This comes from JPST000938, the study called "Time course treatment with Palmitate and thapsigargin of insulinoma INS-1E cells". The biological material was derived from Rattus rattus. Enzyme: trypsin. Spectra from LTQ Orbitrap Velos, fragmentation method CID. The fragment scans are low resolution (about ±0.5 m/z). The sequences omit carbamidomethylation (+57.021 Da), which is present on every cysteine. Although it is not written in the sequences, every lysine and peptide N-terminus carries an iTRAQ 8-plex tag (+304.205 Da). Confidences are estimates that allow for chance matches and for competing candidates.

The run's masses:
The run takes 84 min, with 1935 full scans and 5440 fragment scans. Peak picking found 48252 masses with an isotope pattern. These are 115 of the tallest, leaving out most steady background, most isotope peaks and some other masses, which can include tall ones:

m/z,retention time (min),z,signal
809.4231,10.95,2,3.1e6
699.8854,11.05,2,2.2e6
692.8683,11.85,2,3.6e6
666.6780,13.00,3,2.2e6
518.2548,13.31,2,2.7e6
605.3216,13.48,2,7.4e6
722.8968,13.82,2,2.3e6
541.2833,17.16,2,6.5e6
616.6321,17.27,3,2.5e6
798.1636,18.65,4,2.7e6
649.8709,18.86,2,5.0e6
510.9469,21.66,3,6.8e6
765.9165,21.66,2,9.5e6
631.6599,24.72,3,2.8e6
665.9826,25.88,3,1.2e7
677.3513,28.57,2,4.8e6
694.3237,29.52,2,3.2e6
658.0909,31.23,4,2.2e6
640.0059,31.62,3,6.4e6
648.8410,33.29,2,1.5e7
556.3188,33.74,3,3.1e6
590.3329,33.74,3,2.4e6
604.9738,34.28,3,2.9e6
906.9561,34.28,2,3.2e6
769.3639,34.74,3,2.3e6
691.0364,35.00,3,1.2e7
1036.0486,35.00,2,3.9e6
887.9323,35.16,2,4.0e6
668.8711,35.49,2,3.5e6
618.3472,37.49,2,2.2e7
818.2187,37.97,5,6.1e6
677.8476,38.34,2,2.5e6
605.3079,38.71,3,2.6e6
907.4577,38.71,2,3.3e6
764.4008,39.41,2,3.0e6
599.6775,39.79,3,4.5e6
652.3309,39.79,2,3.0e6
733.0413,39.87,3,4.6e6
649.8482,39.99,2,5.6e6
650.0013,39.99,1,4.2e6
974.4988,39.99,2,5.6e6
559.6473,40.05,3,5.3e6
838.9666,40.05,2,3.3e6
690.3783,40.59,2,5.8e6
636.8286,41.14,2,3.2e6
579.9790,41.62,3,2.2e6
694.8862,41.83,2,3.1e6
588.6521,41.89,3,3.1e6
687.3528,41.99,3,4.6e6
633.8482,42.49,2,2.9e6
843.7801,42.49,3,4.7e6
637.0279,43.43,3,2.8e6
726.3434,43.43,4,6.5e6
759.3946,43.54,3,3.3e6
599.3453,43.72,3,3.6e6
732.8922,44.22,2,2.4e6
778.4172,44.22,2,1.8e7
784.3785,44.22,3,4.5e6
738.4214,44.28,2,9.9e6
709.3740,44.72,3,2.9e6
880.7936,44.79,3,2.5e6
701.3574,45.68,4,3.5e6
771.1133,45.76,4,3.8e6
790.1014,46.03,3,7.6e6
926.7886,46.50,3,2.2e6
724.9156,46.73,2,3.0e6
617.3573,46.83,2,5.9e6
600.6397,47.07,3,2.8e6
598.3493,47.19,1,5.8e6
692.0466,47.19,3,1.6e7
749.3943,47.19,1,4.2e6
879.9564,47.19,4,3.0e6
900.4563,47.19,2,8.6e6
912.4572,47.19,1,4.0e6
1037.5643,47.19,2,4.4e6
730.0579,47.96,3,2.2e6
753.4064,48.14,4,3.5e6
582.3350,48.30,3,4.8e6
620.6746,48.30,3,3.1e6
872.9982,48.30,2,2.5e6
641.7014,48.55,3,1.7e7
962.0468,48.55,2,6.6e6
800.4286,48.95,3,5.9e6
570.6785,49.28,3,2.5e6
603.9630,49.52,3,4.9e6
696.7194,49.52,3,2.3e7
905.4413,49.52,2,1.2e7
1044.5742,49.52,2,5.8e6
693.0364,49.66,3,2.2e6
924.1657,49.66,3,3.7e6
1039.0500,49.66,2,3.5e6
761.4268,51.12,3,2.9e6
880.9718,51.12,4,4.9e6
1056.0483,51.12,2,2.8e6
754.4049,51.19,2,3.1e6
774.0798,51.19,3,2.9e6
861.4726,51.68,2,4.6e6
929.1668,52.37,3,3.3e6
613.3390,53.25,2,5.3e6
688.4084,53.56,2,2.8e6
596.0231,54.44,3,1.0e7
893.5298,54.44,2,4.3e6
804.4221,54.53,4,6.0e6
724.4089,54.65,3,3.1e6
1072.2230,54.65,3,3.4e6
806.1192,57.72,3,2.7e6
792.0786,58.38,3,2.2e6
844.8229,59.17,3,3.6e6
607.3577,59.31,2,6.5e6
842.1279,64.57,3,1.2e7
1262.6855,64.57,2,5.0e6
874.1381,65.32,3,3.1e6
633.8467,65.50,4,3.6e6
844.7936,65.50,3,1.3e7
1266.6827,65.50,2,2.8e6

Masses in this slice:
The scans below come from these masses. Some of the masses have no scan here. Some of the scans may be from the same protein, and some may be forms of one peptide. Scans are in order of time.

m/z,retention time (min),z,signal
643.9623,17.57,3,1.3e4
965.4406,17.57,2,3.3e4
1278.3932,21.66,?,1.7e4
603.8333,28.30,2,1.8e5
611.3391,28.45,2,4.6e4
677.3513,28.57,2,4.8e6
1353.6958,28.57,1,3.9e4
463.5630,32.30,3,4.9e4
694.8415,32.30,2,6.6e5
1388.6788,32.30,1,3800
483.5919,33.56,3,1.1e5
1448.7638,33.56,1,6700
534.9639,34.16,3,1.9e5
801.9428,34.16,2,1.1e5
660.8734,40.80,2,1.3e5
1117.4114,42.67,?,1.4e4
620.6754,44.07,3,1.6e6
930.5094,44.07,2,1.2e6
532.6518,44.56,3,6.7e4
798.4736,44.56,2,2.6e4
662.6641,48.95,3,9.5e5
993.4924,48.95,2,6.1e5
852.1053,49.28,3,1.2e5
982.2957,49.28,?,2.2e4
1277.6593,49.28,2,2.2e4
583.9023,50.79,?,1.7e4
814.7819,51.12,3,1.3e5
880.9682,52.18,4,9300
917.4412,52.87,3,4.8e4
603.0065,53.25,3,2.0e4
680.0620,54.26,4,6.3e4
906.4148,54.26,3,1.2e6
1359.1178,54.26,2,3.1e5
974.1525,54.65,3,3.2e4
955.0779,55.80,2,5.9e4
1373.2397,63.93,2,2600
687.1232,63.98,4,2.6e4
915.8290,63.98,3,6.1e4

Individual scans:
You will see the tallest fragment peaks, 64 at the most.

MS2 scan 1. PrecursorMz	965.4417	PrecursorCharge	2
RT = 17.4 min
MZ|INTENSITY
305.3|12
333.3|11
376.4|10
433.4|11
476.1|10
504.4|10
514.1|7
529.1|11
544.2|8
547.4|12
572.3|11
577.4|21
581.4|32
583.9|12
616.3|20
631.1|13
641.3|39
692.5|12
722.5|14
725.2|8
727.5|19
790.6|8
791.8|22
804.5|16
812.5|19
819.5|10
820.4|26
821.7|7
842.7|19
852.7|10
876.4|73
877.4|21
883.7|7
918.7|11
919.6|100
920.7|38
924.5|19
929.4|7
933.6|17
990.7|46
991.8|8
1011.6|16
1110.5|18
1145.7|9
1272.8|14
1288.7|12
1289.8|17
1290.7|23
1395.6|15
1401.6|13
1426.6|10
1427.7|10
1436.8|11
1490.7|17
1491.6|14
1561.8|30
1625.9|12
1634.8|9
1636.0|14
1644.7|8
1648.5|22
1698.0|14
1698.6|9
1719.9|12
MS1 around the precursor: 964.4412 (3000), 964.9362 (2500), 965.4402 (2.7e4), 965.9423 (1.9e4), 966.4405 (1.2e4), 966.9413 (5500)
Candidate: AGCQVVAPSDM[Oxidation]M[Oxidation]DGR
ID confidence: secure
Protein: Delta-aminolevulinic acid dehydratase (Alad, P06214, Rattus norvegicus)
Fragment matches:
- y5, 641.3
- y9, 1011.6
- y10, 1110.5
- b1, 376.4
- b2, 433.4
- b5, 820.4
- b6, 919.6
- b7, 990.7
- b10, 1289.8
- b11, 1436.8
- b10-NH3, 1272.8
- b6 13C, 920.7
- b7 13C, 991.8

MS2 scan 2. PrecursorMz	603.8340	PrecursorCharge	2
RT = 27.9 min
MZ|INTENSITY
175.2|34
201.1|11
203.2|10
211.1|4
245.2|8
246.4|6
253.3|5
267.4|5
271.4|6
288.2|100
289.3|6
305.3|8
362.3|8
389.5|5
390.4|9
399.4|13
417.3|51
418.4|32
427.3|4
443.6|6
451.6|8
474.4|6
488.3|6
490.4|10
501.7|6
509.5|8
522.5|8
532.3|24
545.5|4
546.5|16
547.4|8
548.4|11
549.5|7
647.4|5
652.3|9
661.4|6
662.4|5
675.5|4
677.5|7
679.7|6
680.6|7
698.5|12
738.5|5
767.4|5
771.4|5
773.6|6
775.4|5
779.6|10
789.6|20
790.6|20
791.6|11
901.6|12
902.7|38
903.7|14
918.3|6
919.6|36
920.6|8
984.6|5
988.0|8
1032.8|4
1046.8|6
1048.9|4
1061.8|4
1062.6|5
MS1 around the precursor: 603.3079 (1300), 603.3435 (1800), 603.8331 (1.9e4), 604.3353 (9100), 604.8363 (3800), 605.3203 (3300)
Candidate: LQEDELR
ID confidence: favoured
Other possibilities: LQEDEIR (outside chance)
Protein: ADP-ribosylation factor 5 (Arf5, P84083, Rattus norvegicus) (or a close relative)
Fragment matches, taking the likeliest candidate:
- y1, 175.2
- y2, 288.2
- y3, 417.3
- y4, 532.3
- y5, 661.4
- y6, 789.6
- b2, 546.5
- b3, 675.5
- b5, 919.6
- b6, 1032.8
- y3-H2O, 399.4
- b4-NH3, 773.6
- b5-H2O, 901.6
- a1, 390.4
- a3, 647.4
- b2 13C, 547.4
- b5 13C, 920.6

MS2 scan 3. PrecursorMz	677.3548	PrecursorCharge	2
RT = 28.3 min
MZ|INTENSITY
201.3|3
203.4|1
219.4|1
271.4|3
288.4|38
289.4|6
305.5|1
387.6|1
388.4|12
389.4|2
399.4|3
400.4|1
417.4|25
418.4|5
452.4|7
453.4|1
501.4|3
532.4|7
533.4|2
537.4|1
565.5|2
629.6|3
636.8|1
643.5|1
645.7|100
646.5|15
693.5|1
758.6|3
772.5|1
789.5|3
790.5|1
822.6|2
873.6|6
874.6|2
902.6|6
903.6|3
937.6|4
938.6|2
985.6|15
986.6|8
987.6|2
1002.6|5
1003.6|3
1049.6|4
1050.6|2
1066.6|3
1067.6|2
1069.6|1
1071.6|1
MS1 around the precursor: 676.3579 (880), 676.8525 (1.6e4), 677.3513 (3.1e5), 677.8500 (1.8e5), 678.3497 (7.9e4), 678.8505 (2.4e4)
Candidate: M[Oxidation]LQEDELR
ID confidence: secure
Protein: ADP-ribosylation factor 5 (Arf5, P84083, Rattus norvegicus)
Fragment matches:
- y2, 288.4
- y3, 417.4
- y4, 532.4
- y6, 789.5
- y7, 902.6
- b1, 452.4
- b4, 822.6
- b5, 937.6
- b6, 1066.6
- y2-NH3, 271.4
- y3-H2O, 399.4
- b6-NH3, 1049.6
- y3 13C, 418.4
- b1 13C, 453.4
- y4 13C, 533.4
- y6 13C, 790.5
- y7 13C, 903.6
- b5 13C, 938.6
- b6-NH3 13C, 1050.6
- b6 13C, 1067.6

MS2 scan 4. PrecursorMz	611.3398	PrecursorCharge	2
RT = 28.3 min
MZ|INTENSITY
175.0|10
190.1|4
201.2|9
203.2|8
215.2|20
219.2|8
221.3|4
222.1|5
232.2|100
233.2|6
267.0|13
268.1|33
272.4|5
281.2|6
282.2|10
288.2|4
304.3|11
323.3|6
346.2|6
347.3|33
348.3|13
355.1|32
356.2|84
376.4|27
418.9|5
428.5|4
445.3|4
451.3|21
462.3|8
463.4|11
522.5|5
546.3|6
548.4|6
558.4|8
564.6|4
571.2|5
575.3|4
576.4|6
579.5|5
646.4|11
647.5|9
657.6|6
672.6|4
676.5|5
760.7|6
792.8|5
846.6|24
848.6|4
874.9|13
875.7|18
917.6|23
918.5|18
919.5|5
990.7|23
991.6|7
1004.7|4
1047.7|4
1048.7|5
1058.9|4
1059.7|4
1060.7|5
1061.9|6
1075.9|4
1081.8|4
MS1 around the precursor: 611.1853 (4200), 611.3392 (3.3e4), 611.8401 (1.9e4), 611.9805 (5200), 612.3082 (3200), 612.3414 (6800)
Candidate: ASIAIDN[Deamidated]GR
ID confidence: secure
Protein: Zinc finger CCHC-type and RNA-binding motif-containing protein 1 (Zcrb1, Q499V6, Rattus norvegicus)
Fragment matches:
- y2, 232.2
- y3, 347.3
- y4, 462.3
- y5, 575.3
- y5²⁺, 288.2
- y6, 646.4
- y8, 846.6
- b1, 376.4
- b2, 463.4
- b3, 576.4
- b5, 760.7
- b6, 875.7
- b7, 990.7
- b8, 1047.7
- y2-NH3, 215.2
- a3, 548.4
- b7 13C, 991.6

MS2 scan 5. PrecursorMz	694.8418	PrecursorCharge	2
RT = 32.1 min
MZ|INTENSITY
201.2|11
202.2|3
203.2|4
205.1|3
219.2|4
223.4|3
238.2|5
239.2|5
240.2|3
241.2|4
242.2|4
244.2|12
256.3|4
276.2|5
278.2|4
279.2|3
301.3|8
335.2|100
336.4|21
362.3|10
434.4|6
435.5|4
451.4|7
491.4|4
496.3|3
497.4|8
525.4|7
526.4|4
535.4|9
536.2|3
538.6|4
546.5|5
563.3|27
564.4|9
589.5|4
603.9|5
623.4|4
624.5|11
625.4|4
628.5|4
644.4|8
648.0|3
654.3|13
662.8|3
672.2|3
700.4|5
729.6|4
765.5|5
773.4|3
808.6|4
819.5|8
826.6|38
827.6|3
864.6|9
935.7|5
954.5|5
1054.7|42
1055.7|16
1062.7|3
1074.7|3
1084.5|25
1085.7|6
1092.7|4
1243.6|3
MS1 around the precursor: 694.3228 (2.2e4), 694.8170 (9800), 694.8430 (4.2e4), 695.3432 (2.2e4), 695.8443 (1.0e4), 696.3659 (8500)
Candidate: GYVSDIDCR
ID confidence: probable
Protein: Glutamate--cysteine ligase catalytic subunit (Gclc, P19468, Rattus norvegicus)
Fragment matches:
- y2, 335.2
- y4, 563.3
- y6, 765.5
- y7, 864.6
- b1, 362.3
- b2, 525.4
- b3, 624.5
- b5, 826.6
- b7, 1054.7
- b5-H2O, 808.6
- a2, 497.4
- y4 13C, 564.4
- b3 13C, 625.4
- b5 13C, 827.6
- b7 13C, 1055.7

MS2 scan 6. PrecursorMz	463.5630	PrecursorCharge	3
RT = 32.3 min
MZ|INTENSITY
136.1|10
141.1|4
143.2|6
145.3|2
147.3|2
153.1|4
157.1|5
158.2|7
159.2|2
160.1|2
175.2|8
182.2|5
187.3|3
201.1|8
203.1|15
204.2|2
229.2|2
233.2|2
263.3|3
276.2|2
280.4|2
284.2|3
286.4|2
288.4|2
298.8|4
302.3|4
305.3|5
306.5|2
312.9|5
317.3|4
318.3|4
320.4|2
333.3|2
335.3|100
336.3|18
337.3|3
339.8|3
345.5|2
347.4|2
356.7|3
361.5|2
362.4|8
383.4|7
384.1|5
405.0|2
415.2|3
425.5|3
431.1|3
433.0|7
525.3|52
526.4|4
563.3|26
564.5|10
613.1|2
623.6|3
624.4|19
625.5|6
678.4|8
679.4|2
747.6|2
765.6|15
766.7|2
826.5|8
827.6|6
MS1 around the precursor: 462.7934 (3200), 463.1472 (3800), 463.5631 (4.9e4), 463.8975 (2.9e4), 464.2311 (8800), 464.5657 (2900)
The same neutral mass as scan 5, at another charge and at about the same time. Shared peaks include scan 5's b1, b2, b3, b5, y2, y4 and y6.
Candidate: GYVSDIDCR
ID confidence: secure
Protein: Glutamate--cysteine ligase catalytic subunit (Gclc, P19468, Rattus norvegicus)
Fragment matches:
- y1, 175.2
- y2, 335.3
- y4, 563.3
- y5, 678.4
- y5²⁺, 339.8
- y6, 765.6
- y6²⁺, 383.4
- b1, 362.4
- b2, 525.3
- b3, 624.4
- b5, 826.5
- y1-NH3, 158.2
- Imm-Y, 136.1
- b2 13C, 526.4
- y4 13C, 564.5
- b3 13C, 625.5
- y5 13C, 679.4
- y6 13C, 766.7

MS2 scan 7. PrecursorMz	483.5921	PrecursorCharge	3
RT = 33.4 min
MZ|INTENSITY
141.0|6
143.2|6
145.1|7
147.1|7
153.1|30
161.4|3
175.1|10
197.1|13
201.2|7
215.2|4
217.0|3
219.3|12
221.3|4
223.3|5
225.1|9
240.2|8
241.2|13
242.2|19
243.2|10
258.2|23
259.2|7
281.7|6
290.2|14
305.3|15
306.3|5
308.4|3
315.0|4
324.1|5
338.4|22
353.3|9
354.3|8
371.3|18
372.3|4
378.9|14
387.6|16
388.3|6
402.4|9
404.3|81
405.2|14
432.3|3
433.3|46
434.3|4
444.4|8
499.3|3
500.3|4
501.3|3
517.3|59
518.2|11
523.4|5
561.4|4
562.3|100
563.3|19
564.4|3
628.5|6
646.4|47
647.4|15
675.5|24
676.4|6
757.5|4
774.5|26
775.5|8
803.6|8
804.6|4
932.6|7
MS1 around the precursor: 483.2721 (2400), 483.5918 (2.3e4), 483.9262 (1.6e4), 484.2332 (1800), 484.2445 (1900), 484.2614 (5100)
Candidate: QELQELNDR
ID confidence: secure
Protein: Peripherin (Prph, P21807, Rattus norvegicus)
Fragment matches:
- y1, 175.1
- y2, 290.2
- y3, 404.3
- y4, 517.3
- y5, 646.4
- y6, 774.5
- y6²⁺, 387.6
- y7²⁺, 444.4
- b1, 433.3
- b2, 562.3
- b3, 675.5
- b3²⁺, 338.4
- b4, 803.6
- b4²⁺, 402.4
- b5, 932.6
- b6²⁺, 523.4
- y4-H2O, 499.3
- y6-H2O²⁺, 378.9
- y3 13C, 405.2
- b1 13C, 434.3
- y4 13C, 518.2
- b2 13C, 563.3
- b3 13C, 676.4
- y6 13C, 775.5
- b4 13C, 804.6

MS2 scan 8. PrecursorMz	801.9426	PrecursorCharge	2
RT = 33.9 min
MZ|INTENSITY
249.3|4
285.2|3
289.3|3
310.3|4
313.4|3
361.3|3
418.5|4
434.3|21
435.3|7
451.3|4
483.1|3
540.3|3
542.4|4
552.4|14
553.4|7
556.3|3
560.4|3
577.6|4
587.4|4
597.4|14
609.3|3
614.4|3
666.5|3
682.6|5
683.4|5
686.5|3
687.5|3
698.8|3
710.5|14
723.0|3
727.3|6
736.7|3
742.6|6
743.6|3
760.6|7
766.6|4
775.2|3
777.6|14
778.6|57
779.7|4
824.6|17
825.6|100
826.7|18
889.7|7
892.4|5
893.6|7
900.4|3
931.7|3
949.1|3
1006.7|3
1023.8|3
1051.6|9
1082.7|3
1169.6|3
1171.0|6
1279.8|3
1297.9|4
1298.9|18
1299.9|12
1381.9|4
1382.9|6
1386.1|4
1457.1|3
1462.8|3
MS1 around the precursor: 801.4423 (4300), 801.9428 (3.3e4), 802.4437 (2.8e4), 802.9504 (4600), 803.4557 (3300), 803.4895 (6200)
Candidate: EYIDPETK
ID confidence: secure
Protein: Casein kinase I isoform gamma-1 (Csnk1g1, Q62761, Rattus norvegicus) (or a close relative)
Fragment matches:
- y1, 451.3
- y2, 552.4
- y4, 778.6
- y5, 893.6
- y6, 1006.7
- y7, 1169.6
- b1, 434.3
- b2, 597.4
- b3, 710.5
- b4, 825.6
- b6, 1051.6
- y4-H2O, 760.6
- a3, 682.6
- b1 13C, 435.3
- y4 13C, 779.7
- b4 13C, 826.7

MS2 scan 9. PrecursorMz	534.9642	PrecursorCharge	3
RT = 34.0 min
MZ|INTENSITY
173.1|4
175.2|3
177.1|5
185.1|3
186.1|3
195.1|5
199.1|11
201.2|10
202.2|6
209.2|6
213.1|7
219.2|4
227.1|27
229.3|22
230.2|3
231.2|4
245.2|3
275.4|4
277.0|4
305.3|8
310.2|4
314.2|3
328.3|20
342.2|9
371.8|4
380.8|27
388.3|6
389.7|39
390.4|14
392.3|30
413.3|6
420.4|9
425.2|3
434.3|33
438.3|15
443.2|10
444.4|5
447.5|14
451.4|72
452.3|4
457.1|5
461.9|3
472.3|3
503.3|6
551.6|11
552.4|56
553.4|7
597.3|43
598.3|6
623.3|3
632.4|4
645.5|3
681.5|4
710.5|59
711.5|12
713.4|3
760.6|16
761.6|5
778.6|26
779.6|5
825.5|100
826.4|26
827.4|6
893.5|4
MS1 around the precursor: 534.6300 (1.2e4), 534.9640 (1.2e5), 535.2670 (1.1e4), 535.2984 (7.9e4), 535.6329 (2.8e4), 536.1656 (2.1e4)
The same neutral mass as scan 8, at another charge and at about the same time. The peaks in common include scan 8's b1, b2, b3, b4, y1, y2, y4 and y5.
Candidate: EYIDPETK
ID confidence: secure
Protein: Casein kinase I isoform gamma-1 (Csnk1g1, Q62761, Rattus norvegicus) (or a close relative)
Fragment matches:
- y1, 451.4
- y2, 552.4
- y3, 681.5
- y4, 778.6
- y4²⁺, 389.7
- y5, 893.5
- y5²⁺, 447.5
- b1, 434.3
- b2, 597.3
- b3, 710.5
- b4, 825.5
- b4²⁺, 413.3
- b5²⁺, 461.9
- y4-H2O²⁺, 380.8
- y5-H2O²⁺, 438.3
- y1 13C, 452.3
- y2 13C, 553.4
- b2 13C, 598.3
- b3 13C, 711.5
- y4 13C, 779.6
- b4 13C, 826.4

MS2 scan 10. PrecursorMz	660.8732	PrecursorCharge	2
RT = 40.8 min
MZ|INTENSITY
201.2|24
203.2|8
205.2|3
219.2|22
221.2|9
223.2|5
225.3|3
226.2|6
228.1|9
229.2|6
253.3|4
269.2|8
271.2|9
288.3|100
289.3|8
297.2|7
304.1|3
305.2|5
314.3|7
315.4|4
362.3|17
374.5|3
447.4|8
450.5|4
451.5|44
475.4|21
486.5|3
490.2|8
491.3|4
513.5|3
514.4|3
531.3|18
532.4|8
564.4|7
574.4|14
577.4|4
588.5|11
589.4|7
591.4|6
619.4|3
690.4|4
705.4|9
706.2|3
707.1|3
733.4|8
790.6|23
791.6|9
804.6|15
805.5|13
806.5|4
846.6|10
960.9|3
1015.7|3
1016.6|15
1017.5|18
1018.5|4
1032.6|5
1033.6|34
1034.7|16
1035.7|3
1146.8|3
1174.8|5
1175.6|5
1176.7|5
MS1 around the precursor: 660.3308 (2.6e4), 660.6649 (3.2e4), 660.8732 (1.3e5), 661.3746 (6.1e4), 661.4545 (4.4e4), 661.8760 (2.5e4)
Candidate: GLLSDQDLR
ID confidence: secure
Protein: DnaJ homolog subfamily C member 30, mitochondrial (Dnajc30, A6J0F1, Rattus norvegicus)
Fragment matches:
- y2, 288.3
- y4, 531.3
- y6, 733.4
- y7, 846.6
- b1, 362.3
- b2, 475.4
- b3, 588.5
- b5, 790.6
- b7, 1033.6
- b8, 1146.8
- y2-NH3, 271.2
- b7-H2O, 1015.7
- b7-NH3, 1016.6
- a2, 447.4
- y4 13C, 532.4
- b5 13C, 791.6
- b7 13C, 1034.7

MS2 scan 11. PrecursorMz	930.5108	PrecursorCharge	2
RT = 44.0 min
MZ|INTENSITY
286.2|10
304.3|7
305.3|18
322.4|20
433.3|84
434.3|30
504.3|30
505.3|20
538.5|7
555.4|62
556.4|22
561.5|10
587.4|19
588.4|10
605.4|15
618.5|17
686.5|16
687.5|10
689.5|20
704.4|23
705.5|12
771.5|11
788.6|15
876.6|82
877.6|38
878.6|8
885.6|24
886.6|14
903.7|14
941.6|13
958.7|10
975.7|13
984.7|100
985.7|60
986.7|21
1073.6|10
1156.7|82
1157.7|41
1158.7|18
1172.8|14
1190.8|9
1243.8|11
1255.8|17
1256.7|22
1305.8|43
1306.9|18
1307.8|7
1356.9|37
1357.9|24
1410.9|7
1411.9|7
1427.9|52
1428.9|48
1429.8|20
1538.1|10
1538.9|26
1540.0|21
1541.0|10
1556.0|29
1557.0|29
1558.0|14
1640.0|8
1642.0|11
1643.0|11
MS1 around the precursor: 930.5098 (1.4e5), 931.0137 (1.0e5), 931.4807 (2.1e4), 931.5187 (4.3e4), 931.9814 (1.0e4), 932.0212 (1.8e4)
Candidate: QATVGDVNTDRPGLL
ID confidence: secure
Protein: Acyl-CoA-binding protein (Dbi, P11030, Rattus norvegicus)
Fragment matches:
- y5, 555.4
- y7, 771.5
- y8, 885.6
- y9, 984.7
- y11, 1156.7
- y12, 1255.8
- y13, 1356.9
- y14, 1427.9
- b1, 433.3
- b2, 504.3
- b3, 605.4
- b4, 704.4
- b6, 876.6
- b7, 975.7
- b9, 1190.8
- b10, 1305.8
- y5-NH3, 538.5
- y14-NH3, 1410.9
- b3-H2O, 587.4
- b4-H2O, 686.5
- b7-NH3, 958.7
- b9-H2O, 1172.8
- b1 13C, 434.3
- y5 13C, 556.4
- b4 13C, 705.5
- b6 13C, 877.6
- y8 13C, 886.6
- y9 13C, 985.7
- y11 13C, 1157.7
- b10 13C, 1306.9
- y13 13C, 1357.9
- y14-NH3 13C, 1411.9
- y14 13C, 1428.9

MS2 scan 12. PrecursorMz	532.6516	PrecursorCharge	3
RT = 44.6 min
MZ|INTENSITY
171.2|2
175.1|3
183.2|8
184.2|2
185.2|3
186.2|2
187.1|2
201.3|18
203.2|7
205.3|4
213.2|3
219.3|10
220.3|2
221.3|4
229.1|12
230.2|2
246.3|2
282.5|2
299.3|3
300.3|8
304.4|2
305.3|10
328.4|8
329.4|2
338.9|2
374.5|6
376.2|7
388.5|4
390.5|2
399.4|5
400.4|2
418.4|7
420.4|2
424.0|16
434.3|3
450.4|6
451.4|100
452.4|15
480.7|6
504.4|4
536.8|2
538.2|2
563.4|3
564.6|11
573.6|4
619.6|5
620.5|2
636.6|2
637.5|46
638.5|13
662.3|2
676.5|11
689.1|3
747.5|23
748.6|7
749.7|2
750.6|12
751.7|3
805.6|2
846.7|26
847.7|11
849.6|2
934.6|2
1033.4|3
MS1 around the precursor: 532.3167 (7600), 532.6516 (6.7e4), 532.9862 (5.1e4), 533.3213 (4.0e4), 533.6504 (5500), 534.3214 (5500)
Candidate: EEIAVLDAK
ID confidence: secure
Protein: FH2 domain-containing protein 1 (Fhdc1, D3ZL83, Rattus norvegicus)
Fragment matches:
- y1, 451.4
- y3, 637.5
- y4, 750.6
- y5, 849.6
- b1, 434.3
- b2, 563.4
- b3, 676.5
- b4, 747.5
- b4²⁺, 374.5
- b5, 846.7
- b5²⁺, 424.0
- y2-H2O, 504.4
- b8-H2O²⁺, 564.6
- y1 13C, 452.4
- y3 13C, 638.5
- b4 13C, 748.6
- y4 13C, 751.7
- b5 13C, 847.7

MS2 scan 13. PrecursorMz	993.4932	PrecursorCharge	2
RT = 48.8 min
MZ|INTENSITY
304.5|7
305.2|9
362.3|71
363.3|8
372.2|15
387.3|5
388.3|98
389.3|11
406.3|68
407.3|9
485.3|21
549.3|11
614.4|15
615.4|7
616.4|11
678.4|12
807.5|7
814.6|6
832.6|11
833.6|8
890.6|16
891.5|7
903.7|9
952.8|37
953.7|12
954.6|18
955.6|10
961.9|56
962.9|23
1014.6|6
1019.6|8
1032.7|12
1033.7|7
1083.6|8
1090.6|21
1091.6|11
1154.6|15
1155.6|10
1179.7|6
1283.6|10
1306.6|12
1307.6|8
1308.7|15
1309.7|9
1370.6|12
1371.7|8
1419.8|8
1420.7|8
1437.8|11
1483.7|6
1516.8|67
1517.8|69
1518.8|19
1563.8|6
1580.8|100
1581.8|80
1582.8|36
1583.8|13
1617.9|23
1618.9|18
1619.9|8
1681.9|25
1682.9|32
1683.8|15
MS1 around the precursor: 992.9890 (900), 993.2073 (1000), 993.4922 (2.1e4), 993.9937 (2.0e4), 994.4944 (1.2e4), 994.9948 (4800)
Candidate: TPLSEAEFEEIM[Oxidation]NR
ID confidence: secure
Protein: Cleavage and polyadenylation specificity factor subunit 6 (Cpsf6, A6IGS9, Rattus norvegicus)
Fragment matches:
- y4, 549.3
- y5, 678.4
- y6, 807.5
- y7, 954.6
- y8, 1083.6
- y9, 1154.6
- y10, 1283.6
- y11, 1370.6
- y12, 1483.7
- y13, 1580.8
- b1, 406.3
- b3, 616.4
- b5, 832.6
- b6, 903.7
- b7, 1032.7
- b8, 1179.7
- b9, 1308.7
- b10, 1437.8
- y13-NH3, 1563.8
- b2-H2O, 485.3
- b5-H2O, 814.6
- b7-H2O, 1014.6
- b10-H2O, 1419.8
- b1 13C, 407.3
- y7 13C, 955.6
- b7 13C, 1033.7
- y9 13C, 1155.6
- b9 13C, 1309.7
- y11 13C, 1371.7
- y13 13C, 1581.8

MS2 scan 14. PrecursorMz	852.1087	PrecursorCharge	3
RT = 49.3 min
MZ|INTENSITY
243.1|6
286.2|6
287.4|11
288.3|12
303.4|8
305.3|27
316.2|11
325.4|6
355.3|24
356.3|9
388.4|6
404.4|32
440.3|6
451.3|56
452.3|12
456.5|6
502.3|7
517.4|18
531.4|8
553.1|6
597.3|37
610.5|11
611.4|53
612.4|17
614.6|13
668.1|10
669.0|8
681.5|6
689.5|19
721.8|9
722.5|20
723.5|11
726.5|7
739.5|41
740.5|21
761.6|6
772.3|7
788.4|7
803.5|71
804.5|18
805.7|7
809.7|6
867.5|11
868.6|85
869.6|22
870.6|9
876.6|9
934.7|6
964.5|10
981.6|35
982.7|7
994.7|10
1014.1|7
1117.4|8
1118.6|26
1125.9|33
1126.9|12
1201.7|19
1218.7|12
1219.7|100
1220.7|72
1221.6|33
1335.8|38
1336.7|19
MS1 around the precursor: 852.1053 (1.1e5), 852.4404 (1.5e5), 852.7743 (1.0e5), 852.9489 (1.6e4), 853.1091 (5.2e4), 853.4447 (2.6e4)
Candidate: VIGDNPW[Dioxidation]TPEQLEQCK
ID confidence: probable
Protein: Ecm29 proteasome adaptor and scaffold (Ecpas, A0A8I6A123, Rattus norvegicus)
Fragment matches:
- y1, 451.3
- y2, 611.4
- y3, 739.5
- y4, 868.6
- y5, 981.6
- y8, 1335.8
- y11²⁺, 876.6
- b1, 404.4
- b2, 517.4
- b4, 689.5
- b5, 803.5
- b7, 1118.6
- b8, 1219.7
- b8²⁺, 610.5
- y3-NH3, 722.5
- y11-H2O²⁺, 867.5
- b8-H2O, 1201.7
- y1 13C, 452.3
- y2 13C, 612.4
- y3 13C, 740.5
- b5 13C, 804.5
- y4 13C, 869.6
- y5 13C, 982.7
- b8 13C, 1220.7
- y8 13C, 1336.7

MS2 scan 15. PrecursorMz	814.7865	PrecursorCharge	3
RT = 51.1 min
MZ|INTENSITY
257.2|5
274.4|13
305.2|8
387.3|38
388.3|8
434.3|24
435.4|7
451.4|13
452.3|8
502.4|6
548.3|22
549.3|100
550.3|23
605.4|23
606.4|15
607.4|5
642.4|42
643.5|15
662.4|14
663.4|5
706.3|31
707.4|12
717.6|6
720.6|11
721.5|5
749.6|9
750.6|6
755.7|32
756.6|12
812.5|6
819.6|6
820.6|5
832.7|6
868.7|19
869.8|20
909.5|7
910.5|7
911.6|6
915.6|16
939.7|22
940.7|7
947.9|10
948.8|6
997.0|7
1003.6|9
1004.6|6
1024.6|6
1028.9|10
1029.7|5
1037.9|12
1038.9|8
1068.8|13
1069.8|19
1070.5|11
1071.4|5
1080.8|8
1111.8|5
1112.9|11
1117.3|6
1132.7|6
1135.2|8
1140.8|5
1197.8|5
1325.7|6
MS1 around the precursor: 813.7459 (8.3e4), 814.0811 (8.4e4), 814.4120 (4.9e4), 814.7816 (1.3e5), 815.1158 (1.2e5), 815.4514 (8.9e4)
Candidate: EDISKEEALLGM[Oxidation]DLVR
ID confidence: secure
Protein: Secernin 3 (Scrn3, A0A0G2K189, Rattus norvegicus)
Fragment matches:
- y2, 274.4
- y3, 387.3
- y6, 706.3
- y9, 1003.6
- y10, 1132.7
- y14²⁺, 947.9
- b1, 434.3
- b2, 549.3
- b3, 662.4
- b4, 749.6
- b7²⁺, 720.6
- b8²⁺, 755.7
- b9²⁺, 812.5
- b13²⁺, 1028.9
- y2-NH3, 257.2
- y3 13C, 388.3
- b1 13C, 435.4
- b2 13C, 550.3
- b3 13C, 663.4
- y6 13C, 707.4
- y9 13C, 1004.6

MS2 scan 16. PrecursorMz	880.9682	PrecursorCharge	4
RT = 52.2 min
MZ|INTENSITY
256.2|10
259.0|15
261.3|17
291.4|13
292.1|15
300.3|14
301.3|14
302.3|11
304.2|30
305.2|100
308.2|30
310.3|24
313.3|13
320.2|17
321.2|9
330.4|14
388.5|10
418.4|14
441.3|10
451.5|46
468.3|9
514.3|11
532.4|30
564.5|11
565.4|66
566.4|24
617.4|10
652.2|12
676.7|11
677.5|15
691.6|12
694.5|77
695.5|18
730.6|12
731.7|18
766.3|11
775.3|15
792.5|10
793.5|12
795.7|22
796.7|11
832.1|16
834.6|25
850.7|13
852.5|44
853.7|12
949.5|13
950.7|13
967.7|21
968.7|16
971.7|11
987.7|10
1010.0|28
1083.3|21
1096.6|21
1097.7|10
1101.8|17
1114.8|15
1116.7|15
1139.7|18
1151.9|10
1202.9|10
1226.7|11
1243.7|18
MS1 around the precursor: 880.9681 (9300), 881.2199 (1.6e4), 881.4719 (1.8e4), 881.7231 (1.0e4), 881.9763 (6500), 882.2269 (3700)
Candidate: LNVVEQEKIDQLM[Oxidation]IEM[Oxidation]DGTENK
ID confidence: secure
Protein: Alpha-enolase (Eno1, P04764, Rattus norvegicus)
Fragment matches:
- y1, 451.5
- y2, 565.4
- y3, 694.5
- y4, 795.7
- y5, 852.5
- y7, 1114.8
- y8, 1243.7
- b1, 418.4
- b2, 532.4
- b4, 730.6
- b6, 987.7
- b7, 1116.7
- b8²⁺, 775.3
- b13²⁺, 1083.3
- b14²⁺, 1139.7
- y3-NH3, 677.5
- y8-NH3, 1226.7
- y2 13C, 566.4
- y3 13C, 695.5
- y4 13C, 796.7
- y5 13C, 853.7

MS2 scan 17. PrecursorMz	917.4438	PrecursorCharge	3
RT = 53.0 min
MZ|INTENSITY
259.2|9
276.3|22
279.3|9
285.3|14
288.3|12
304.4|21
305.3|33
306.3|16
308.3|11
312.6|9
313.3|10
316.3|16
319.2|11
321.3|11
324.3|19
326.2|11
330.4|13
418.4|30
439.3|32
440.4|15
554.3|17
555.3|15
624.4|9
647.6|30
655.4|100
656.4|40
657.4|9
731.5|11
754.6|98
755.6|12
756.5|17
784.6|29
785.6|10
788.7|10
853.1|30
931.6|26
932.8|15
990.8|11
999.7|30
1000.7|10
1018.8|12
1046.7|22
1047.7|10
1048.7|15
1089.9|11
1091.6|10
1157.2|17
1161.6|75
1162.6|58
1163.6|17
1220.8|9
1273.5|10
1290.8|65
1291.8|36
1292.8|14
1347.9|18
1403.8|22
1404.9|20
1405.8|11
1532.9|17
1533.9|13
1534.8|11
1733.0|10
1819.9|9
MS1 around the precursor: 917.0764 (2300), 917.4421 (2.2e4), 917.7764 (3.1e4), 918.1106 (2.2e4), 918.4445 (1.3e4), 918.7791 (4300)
Candidate: ITQHFSAEELEDEYVTDYTR
ID confidence: secure
Protein: Piccolo (presynaptic cytomatrix protein) (Pclo, F1M7V4, Rattus norvegicus)
Fragment matches:
- y2, 276.3
- y3, 439.3
- y4, 554.3
- y5, 655.4
- y6, 754.6
- y8, 1046.7
- y9, 1161.6
- y10, 1290.8
- y11, 1403.8
- y12, 1532.9
- y14, 1733.0
- y15, 1819.9
- b1, 418.4
- b3, 647.6
- b4, 784.6
- b5, 931.6
- b6, 1018.8
- b7, 1089.9
- b9, 1347.9
- b12²⁺, 853.1
- b15²⁺, 1048.7
- y2-NH3, 259.2
- a6 or b14-NH3²⁺, 990.8
- y5 13C, 656.4
- y6 13C, 755.6
- b4 13C, 785.6
- b5 13C, 932.8
- y8 13C, 1047.7
- y9 13C, 1162.6
- y10 13C, 1291.8
- y11 13C, 1404.9
- y12 13C, 1533.9

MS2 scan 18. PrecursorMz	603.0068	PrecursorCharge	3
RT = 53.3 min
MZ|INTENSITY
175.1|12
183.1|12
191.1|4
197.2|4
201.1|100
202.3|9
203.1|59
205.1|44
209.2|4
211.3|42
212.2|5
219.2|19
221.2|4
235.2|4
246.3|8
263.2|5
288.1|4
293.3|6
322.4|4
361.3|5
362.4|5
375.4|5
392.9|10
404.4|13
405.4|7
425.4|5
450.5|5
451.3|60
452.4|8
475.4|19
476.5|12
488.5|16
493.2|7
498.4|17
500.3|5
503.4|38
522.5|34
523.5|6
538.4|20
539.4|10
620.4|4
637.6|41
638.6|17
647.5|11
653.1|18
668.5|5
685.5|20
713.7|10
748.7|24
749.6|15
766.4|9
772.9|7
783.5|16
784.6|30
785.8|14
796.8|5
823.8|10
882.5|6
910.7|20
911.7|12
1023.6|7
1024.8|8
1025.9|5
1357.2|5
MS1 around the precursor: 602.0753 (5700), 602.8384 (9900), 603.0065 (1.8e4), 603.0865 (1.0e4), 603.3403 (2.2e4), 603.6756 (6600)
Candidate: unknown

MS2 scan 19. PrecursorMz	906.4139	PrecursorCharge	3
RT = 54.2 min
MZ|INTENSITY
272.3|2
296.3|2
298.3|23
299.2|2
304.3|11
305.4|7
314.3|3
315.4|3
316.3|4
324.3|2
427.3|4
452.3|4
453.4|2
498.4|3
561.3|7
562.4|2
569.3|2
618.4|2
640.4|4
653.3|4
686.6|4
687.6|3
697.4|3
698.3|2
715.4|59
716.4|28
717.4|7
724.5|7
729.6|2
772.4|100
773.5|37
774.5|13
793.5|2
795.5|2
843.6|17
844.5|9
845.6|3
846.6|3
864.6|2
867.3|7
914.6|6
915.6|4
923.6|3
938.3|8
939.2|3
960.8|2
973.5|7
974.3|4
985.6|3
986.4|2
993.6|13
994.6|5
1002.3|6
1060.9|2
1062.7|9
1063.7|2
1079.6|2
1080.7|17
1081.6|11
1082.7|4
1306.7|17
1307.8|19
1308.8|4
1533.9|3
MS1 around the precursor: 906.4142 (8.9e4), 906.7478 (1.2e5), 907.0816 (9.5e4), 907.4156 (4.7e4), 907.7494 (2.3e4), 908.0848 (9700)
Candidate: FSFCFSPEPEAEAAAGPGPCER
ID confidence: secure
Protein: Sequestosome-1 (Sqstm1, O08623, Rattus norvegicus)
Fragment matches:
- y2, 304.3
- y4, 561.3
- y5, 618.4
- y6, 715.4
- y7, 772.4
- y8, 843.6
- y9, 914.6
- y10, 985.6
- b1, 452.3
- b3, 686.6
- b4, 846.6
- b5, 993.6
- b6, 1080.7
- b8, 1306.7
- b14²⁺, 938.3
- b15²⁺, 973.5
- b16²⁺, 1002.3
- b6-H2O, 1062.7
- y4 13C, 562.4
- y6 13C, 716.4
- y7 13C, 773.5
- y8 13C, 844.5
- y9 13C, 915.6
- b5 13C, 994.6
- b6-H2O 13C, 1063.7
- b6 13C, 1081.6

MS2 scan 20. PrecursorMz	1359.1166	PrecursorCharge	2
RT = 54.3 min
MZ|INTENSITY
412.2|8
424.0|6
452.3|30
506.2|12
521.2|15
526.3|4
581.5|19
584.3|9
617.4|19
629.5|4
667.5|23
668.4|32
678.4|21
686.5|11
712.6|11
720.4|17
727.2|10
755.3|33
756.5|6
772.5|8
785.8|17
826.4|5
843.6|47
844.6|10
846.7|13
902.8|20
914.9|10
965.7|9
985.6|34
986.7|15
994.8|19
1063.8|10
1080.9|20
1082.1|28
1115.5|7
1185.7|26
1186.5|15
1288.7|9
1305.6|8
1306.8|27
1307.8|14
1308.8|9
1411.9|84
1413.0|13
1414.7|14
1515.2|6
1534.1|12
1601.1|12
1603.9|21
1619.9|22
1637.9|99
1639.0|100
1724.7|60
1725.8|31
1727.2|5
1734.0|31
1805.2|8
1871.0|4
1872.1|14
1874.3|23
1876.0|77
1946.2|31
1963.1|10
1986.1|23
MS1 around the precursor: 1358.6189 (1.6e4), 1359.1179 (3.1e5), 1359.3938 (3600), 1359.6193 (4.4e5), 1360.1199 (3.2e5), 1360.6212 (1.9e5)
Same neutral mass as scan 19, in a different charge state and at about the same time. Recurring here: scan 19's b1, b3, b4, b8, y7, y8 and y10.
Candidate: FSFCFSPEPEAEAAAGPGPCER
ID confidence: secure
Protein: Sequestosome-1 (Sqstm1, O08623, Rattus norvegicus)
Fragment matches:
- y7, 772.5
- y8, 843.6
- y10, 985.6
- y12, 1185.7
- y14, 1411.9
- y16, 1637.9
- y17, 1724.7
- y18, 1872.1
- b1, 452.3
- b3, 686.5
- b4, 846.7
- b8, 1306.8
- b11, 1603.9
- b15, 1946.2
- y8-NH3, 826.4
- y16-H2O, 1619.9
- b8-H2O, 1288.7
- a5, 965.7
- y8 13C, 844.6
- y10 13C, 986.7
- b8 13C, 1307.8
- y14 13C, 1413.0
- y16 13C, 1639.0
- y17 13C, 1725.8

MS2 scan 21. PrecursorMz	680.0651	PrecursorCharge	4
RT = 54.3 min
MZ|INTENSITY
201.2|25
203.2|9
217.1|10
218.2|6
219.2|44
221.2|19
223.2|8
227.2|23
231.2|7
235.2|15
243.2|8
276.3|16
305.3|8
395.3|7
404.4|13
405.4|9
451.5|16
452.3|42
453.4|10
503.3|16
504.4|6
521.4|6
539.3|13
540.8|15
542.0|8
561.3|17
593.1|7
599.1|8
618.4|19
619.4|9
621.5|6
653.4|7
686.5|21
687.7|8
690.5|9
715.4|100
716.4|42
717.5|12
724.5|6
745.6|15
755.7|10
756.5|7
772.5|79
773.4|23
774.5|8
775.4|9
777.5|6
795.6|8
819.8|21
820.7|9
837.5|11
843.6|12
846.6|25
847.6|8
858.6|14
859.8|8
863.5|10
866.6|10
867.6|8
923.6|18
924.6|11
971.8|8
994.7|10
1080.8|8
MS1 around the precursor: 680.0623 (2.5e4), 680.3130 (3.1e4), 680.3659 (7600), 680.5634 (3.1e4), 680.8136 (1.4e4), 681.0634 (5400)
The same neutral mass as scan 19, at another charge and at about the same time. Recurring here: that scan's b1, b3, b4, y4, y5, y6, y7 and y8.
Candidate: FSFCFSPEPEAEAAAGPGPCER
ID confidence: secure
Protein: Sequestosome-1 (Sqstm1, O08623, Rattus norvegicus)
Fragment matches:
- y4, 561.3
- y5, 618.4
- y6, 715.4
- y7, 772.5
- y8, 843.6
- y16²⁺, 819.8
- b1, 452.3
- b2, 539.3
- b3, 686.5
- b4, 846.6
- b2-H2O, 521.4
- b1 13C, 453.4
- y5 13C, 619.4
- b3 13C, 687.7
- y6 13C, 716.4
- y7 13C, 773.4
- b4 13C, 847.6

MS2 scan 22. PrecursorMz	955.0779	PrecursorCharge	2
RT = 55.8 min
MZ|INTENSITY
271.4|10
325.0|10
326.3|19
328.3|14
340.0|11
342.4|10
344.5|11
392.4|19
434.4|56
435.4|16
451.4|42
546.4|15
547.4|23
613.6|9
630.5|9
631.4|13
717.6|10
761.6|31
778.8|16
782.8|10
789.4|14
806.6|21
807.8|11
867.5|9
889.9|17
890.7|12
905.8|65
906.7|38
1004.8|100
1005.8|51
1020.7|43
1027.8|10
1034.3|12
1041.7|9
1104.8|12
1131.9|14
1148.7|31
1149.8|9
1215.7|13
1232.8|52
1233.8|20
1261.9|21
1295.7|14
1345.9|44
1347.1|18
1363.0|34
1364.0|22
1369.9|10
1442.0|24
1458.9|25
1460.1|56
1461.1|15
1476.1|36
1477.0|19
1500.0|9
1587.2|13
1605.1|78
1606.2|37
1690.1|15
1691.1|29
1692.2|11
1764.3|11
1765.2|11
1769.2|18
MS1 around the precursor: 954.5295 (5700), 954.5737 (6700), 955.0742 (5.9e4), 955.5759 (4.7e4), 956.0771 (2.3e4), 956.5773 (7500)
Candidate: ELTLQDVELLK
ID confidence: secure
Protein: E3 ubiquitin-protein ligase TRIM32 (Trim32, Q66H79, Rattus norvegicus)
Fragment matches:
- y1, 451.4
- y4, 806.6
- y5, 905.8
- y6, 1020.7
- y7, 1148.7
- y8, 1261.9
- y9, 1363.0
- y10, 1476.1
- b1, 434.4
- b2, 547.4
- b4, 761.6
- b5, 889.9
- b6, 1004.8
- b8, 1232.8
- b9, 1345.9
- b10, 1458.9
- y2-H2O, 546.4
- b3-H2O, 630.5
- b8-NH3, 1215.7
- b10-NH3, 1442.0
- b1 13C, 435.4
- y5 13C, 906.7
- b6 13C, 1005.8
- y7 13C, 1149.8
- b8 13C, 1233.8
- b9 13C, 1347.1
- y9 13C, 1364.0
- y10 13C, 1477.0

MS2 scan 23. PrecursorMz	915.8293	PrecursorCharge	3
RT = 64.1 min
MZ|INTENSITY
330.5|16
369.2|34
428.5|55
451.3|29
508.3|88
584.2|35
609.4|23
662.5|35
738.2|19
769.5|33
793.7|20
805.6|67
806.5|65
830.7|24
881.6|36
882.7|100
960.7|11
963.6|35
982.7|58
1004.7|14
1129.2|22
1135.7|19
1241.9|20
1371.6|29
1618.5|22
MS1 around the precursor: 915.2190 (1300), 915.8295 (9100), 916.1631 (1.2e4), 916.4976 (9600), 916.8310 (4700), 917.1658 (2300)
Candidate: NSAVETVEQELLFVGSETGK
ID confidence: probable
Protein: Probable ATP-dependent RNA helicase DDX52 (Ddx52, Q99PT0, Rattus norvegicus)
Fragment matches:
- y1, 451.3
- y2, 508.3
- y3, 609.4
- y6, 882.7
- y9, 1241.9
- b5, 805.6
- b16²⁺, 1004.7
- y7-H2O, 963.6

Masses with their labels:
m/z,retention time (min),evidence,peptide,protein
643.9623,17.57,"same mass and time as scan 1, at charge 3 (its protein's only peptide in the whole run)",AGCQVVAPSDM[Oxidation]M[Oxidation]DGR,Alad (rests on one peptide)
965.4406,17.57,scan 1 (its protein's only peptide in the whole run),AGCQVVAPSDM[Oxidation]M[Oxidation]DGR,Alad (rests on one peptide)
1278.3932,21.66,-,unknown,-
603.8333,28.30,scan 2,LQEDELR (I or L uncertain),Arf5 (or a close relative)
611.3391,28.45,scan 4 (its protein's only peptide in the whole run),ASIAIDN[Deamidated]GR,Zcrb1 (rests on one peptide)
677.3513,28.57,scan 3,M[Oxidation]LQEDELR,Arf5
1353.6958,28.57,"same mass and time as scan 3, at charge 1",M[Oxidation]LQEDELR,Arf5
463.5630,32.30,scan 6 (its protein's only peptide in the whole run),GYVSDIDCR,Gclc (rests on one peptide)
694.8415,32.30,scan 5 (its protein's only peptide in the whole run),GYVSDIDCR,Gclc (rests on one peptide)
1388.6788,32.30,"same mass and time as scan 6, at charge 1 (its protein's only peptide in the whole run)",GYVSDIDCR,Gclc (rests on one peptide)
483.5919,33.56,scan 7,QELQELNDR,Prph
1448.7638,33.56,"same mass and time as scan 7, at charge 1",QELQELNDR,Prph
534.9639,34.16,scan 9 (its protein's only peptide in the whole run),EYIDPETK,Csnk1g1 (or a close relative) (rests on one peptide)
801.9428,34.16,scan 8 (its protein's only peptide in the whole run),EYIDPETK,Csnk1g1 (or a close relative) (rests on one peptide)
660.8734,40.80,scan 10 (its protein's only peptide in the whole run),GLLSDQDLR,Dnajc30 (rests on one peptide)
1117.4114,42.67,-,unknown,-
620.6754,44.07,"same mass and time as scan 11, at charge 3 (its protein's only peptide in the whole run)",QATVGDVNTDRPGLL,Dbi (rests on one peptide)
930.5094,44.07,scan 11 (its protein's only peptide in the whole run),QATVGDVNTDRPGLL,Dbi (rests on one peptide)
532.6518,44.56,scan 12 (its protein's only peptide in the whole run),EEIAVLDAK,Fhdc1 (rests on one peptide)
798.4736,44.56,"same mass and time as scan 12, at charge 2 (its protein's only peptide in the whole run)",EEIAVLDAK,Fhdc1 (rests on one peptide)
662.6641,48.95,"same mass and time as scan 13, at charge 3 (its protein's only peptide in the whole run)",TPLSEAEFEEIM[Oxidation]NR,Cpsf6 (rests on one peptide)
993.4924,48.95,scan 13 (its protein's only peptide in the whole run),TPLSEAEFEEIM[Oxidation]NR,Cpsf6 (rests on one peptide)
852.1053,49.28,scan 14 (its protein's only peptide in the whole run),VIGDNPW[Dioxidation]TPEQLEQCK,Ecpas (rests on one peptide)
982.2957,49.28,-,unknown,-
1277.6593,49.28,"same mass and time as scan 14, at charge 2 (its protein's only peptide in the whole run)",VIGDNPW[Dioxidation]TPEQLEQCK,Ecpas (rests on one peptide)
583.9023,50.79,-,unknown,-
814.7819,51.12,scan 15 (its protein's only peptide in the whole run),EDISKEEALLGM[Oxidation]DLVR,Scrn3 (rests on one peptide)
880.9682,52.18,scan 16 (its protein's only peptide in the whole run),LNVVEQEKIDQLM[Oxidation]IEM[Oxidation]DGTENK,Eno1 (rests on one peptide)
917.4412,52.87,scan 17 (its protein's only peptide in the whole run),ITQHFSAEELEDEYVTDYTR,Pclo (rests on one peptide)
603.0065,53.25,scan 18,unknown,-
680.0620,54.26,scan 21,FSFCFSPEPEAEAAAGPGPCER,Sqstm1
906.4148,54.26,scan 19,FSFCFSPEPEAEAAAGPGPCER,Sqstm1
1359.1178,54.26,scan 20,FSFCFSPEPEAEAAAGPGPCER,Sqstm1
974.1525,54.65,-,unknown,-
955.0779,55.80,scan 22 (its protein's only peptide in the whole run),ELTLQDVELLK,Trim32 (rests on one peptide)
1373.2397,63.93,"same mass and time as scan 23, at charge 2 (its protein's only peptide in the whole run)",NSAVETVEQELLFVGSETGK,Ddx52 (rests on one peptide)
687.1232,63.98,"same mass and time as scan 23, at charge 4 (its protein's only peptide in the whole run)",NSAVETVEQELLFVGSETGK,Ddx52 (rests on one peptide)
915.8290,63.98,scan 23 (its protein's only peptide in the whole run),NSAVETVEQELLFVGSETGK,Ddx52 (rests on one peptide)

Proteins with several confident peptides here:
- Scans 2 and 3: 2 peptides of ADP-ribosylation factor 5 (Arf5, P84083, Rattus norvegicus). These scans cover residues 110-117 of its 180 residues. 1 of the peptides could also come from a close relative.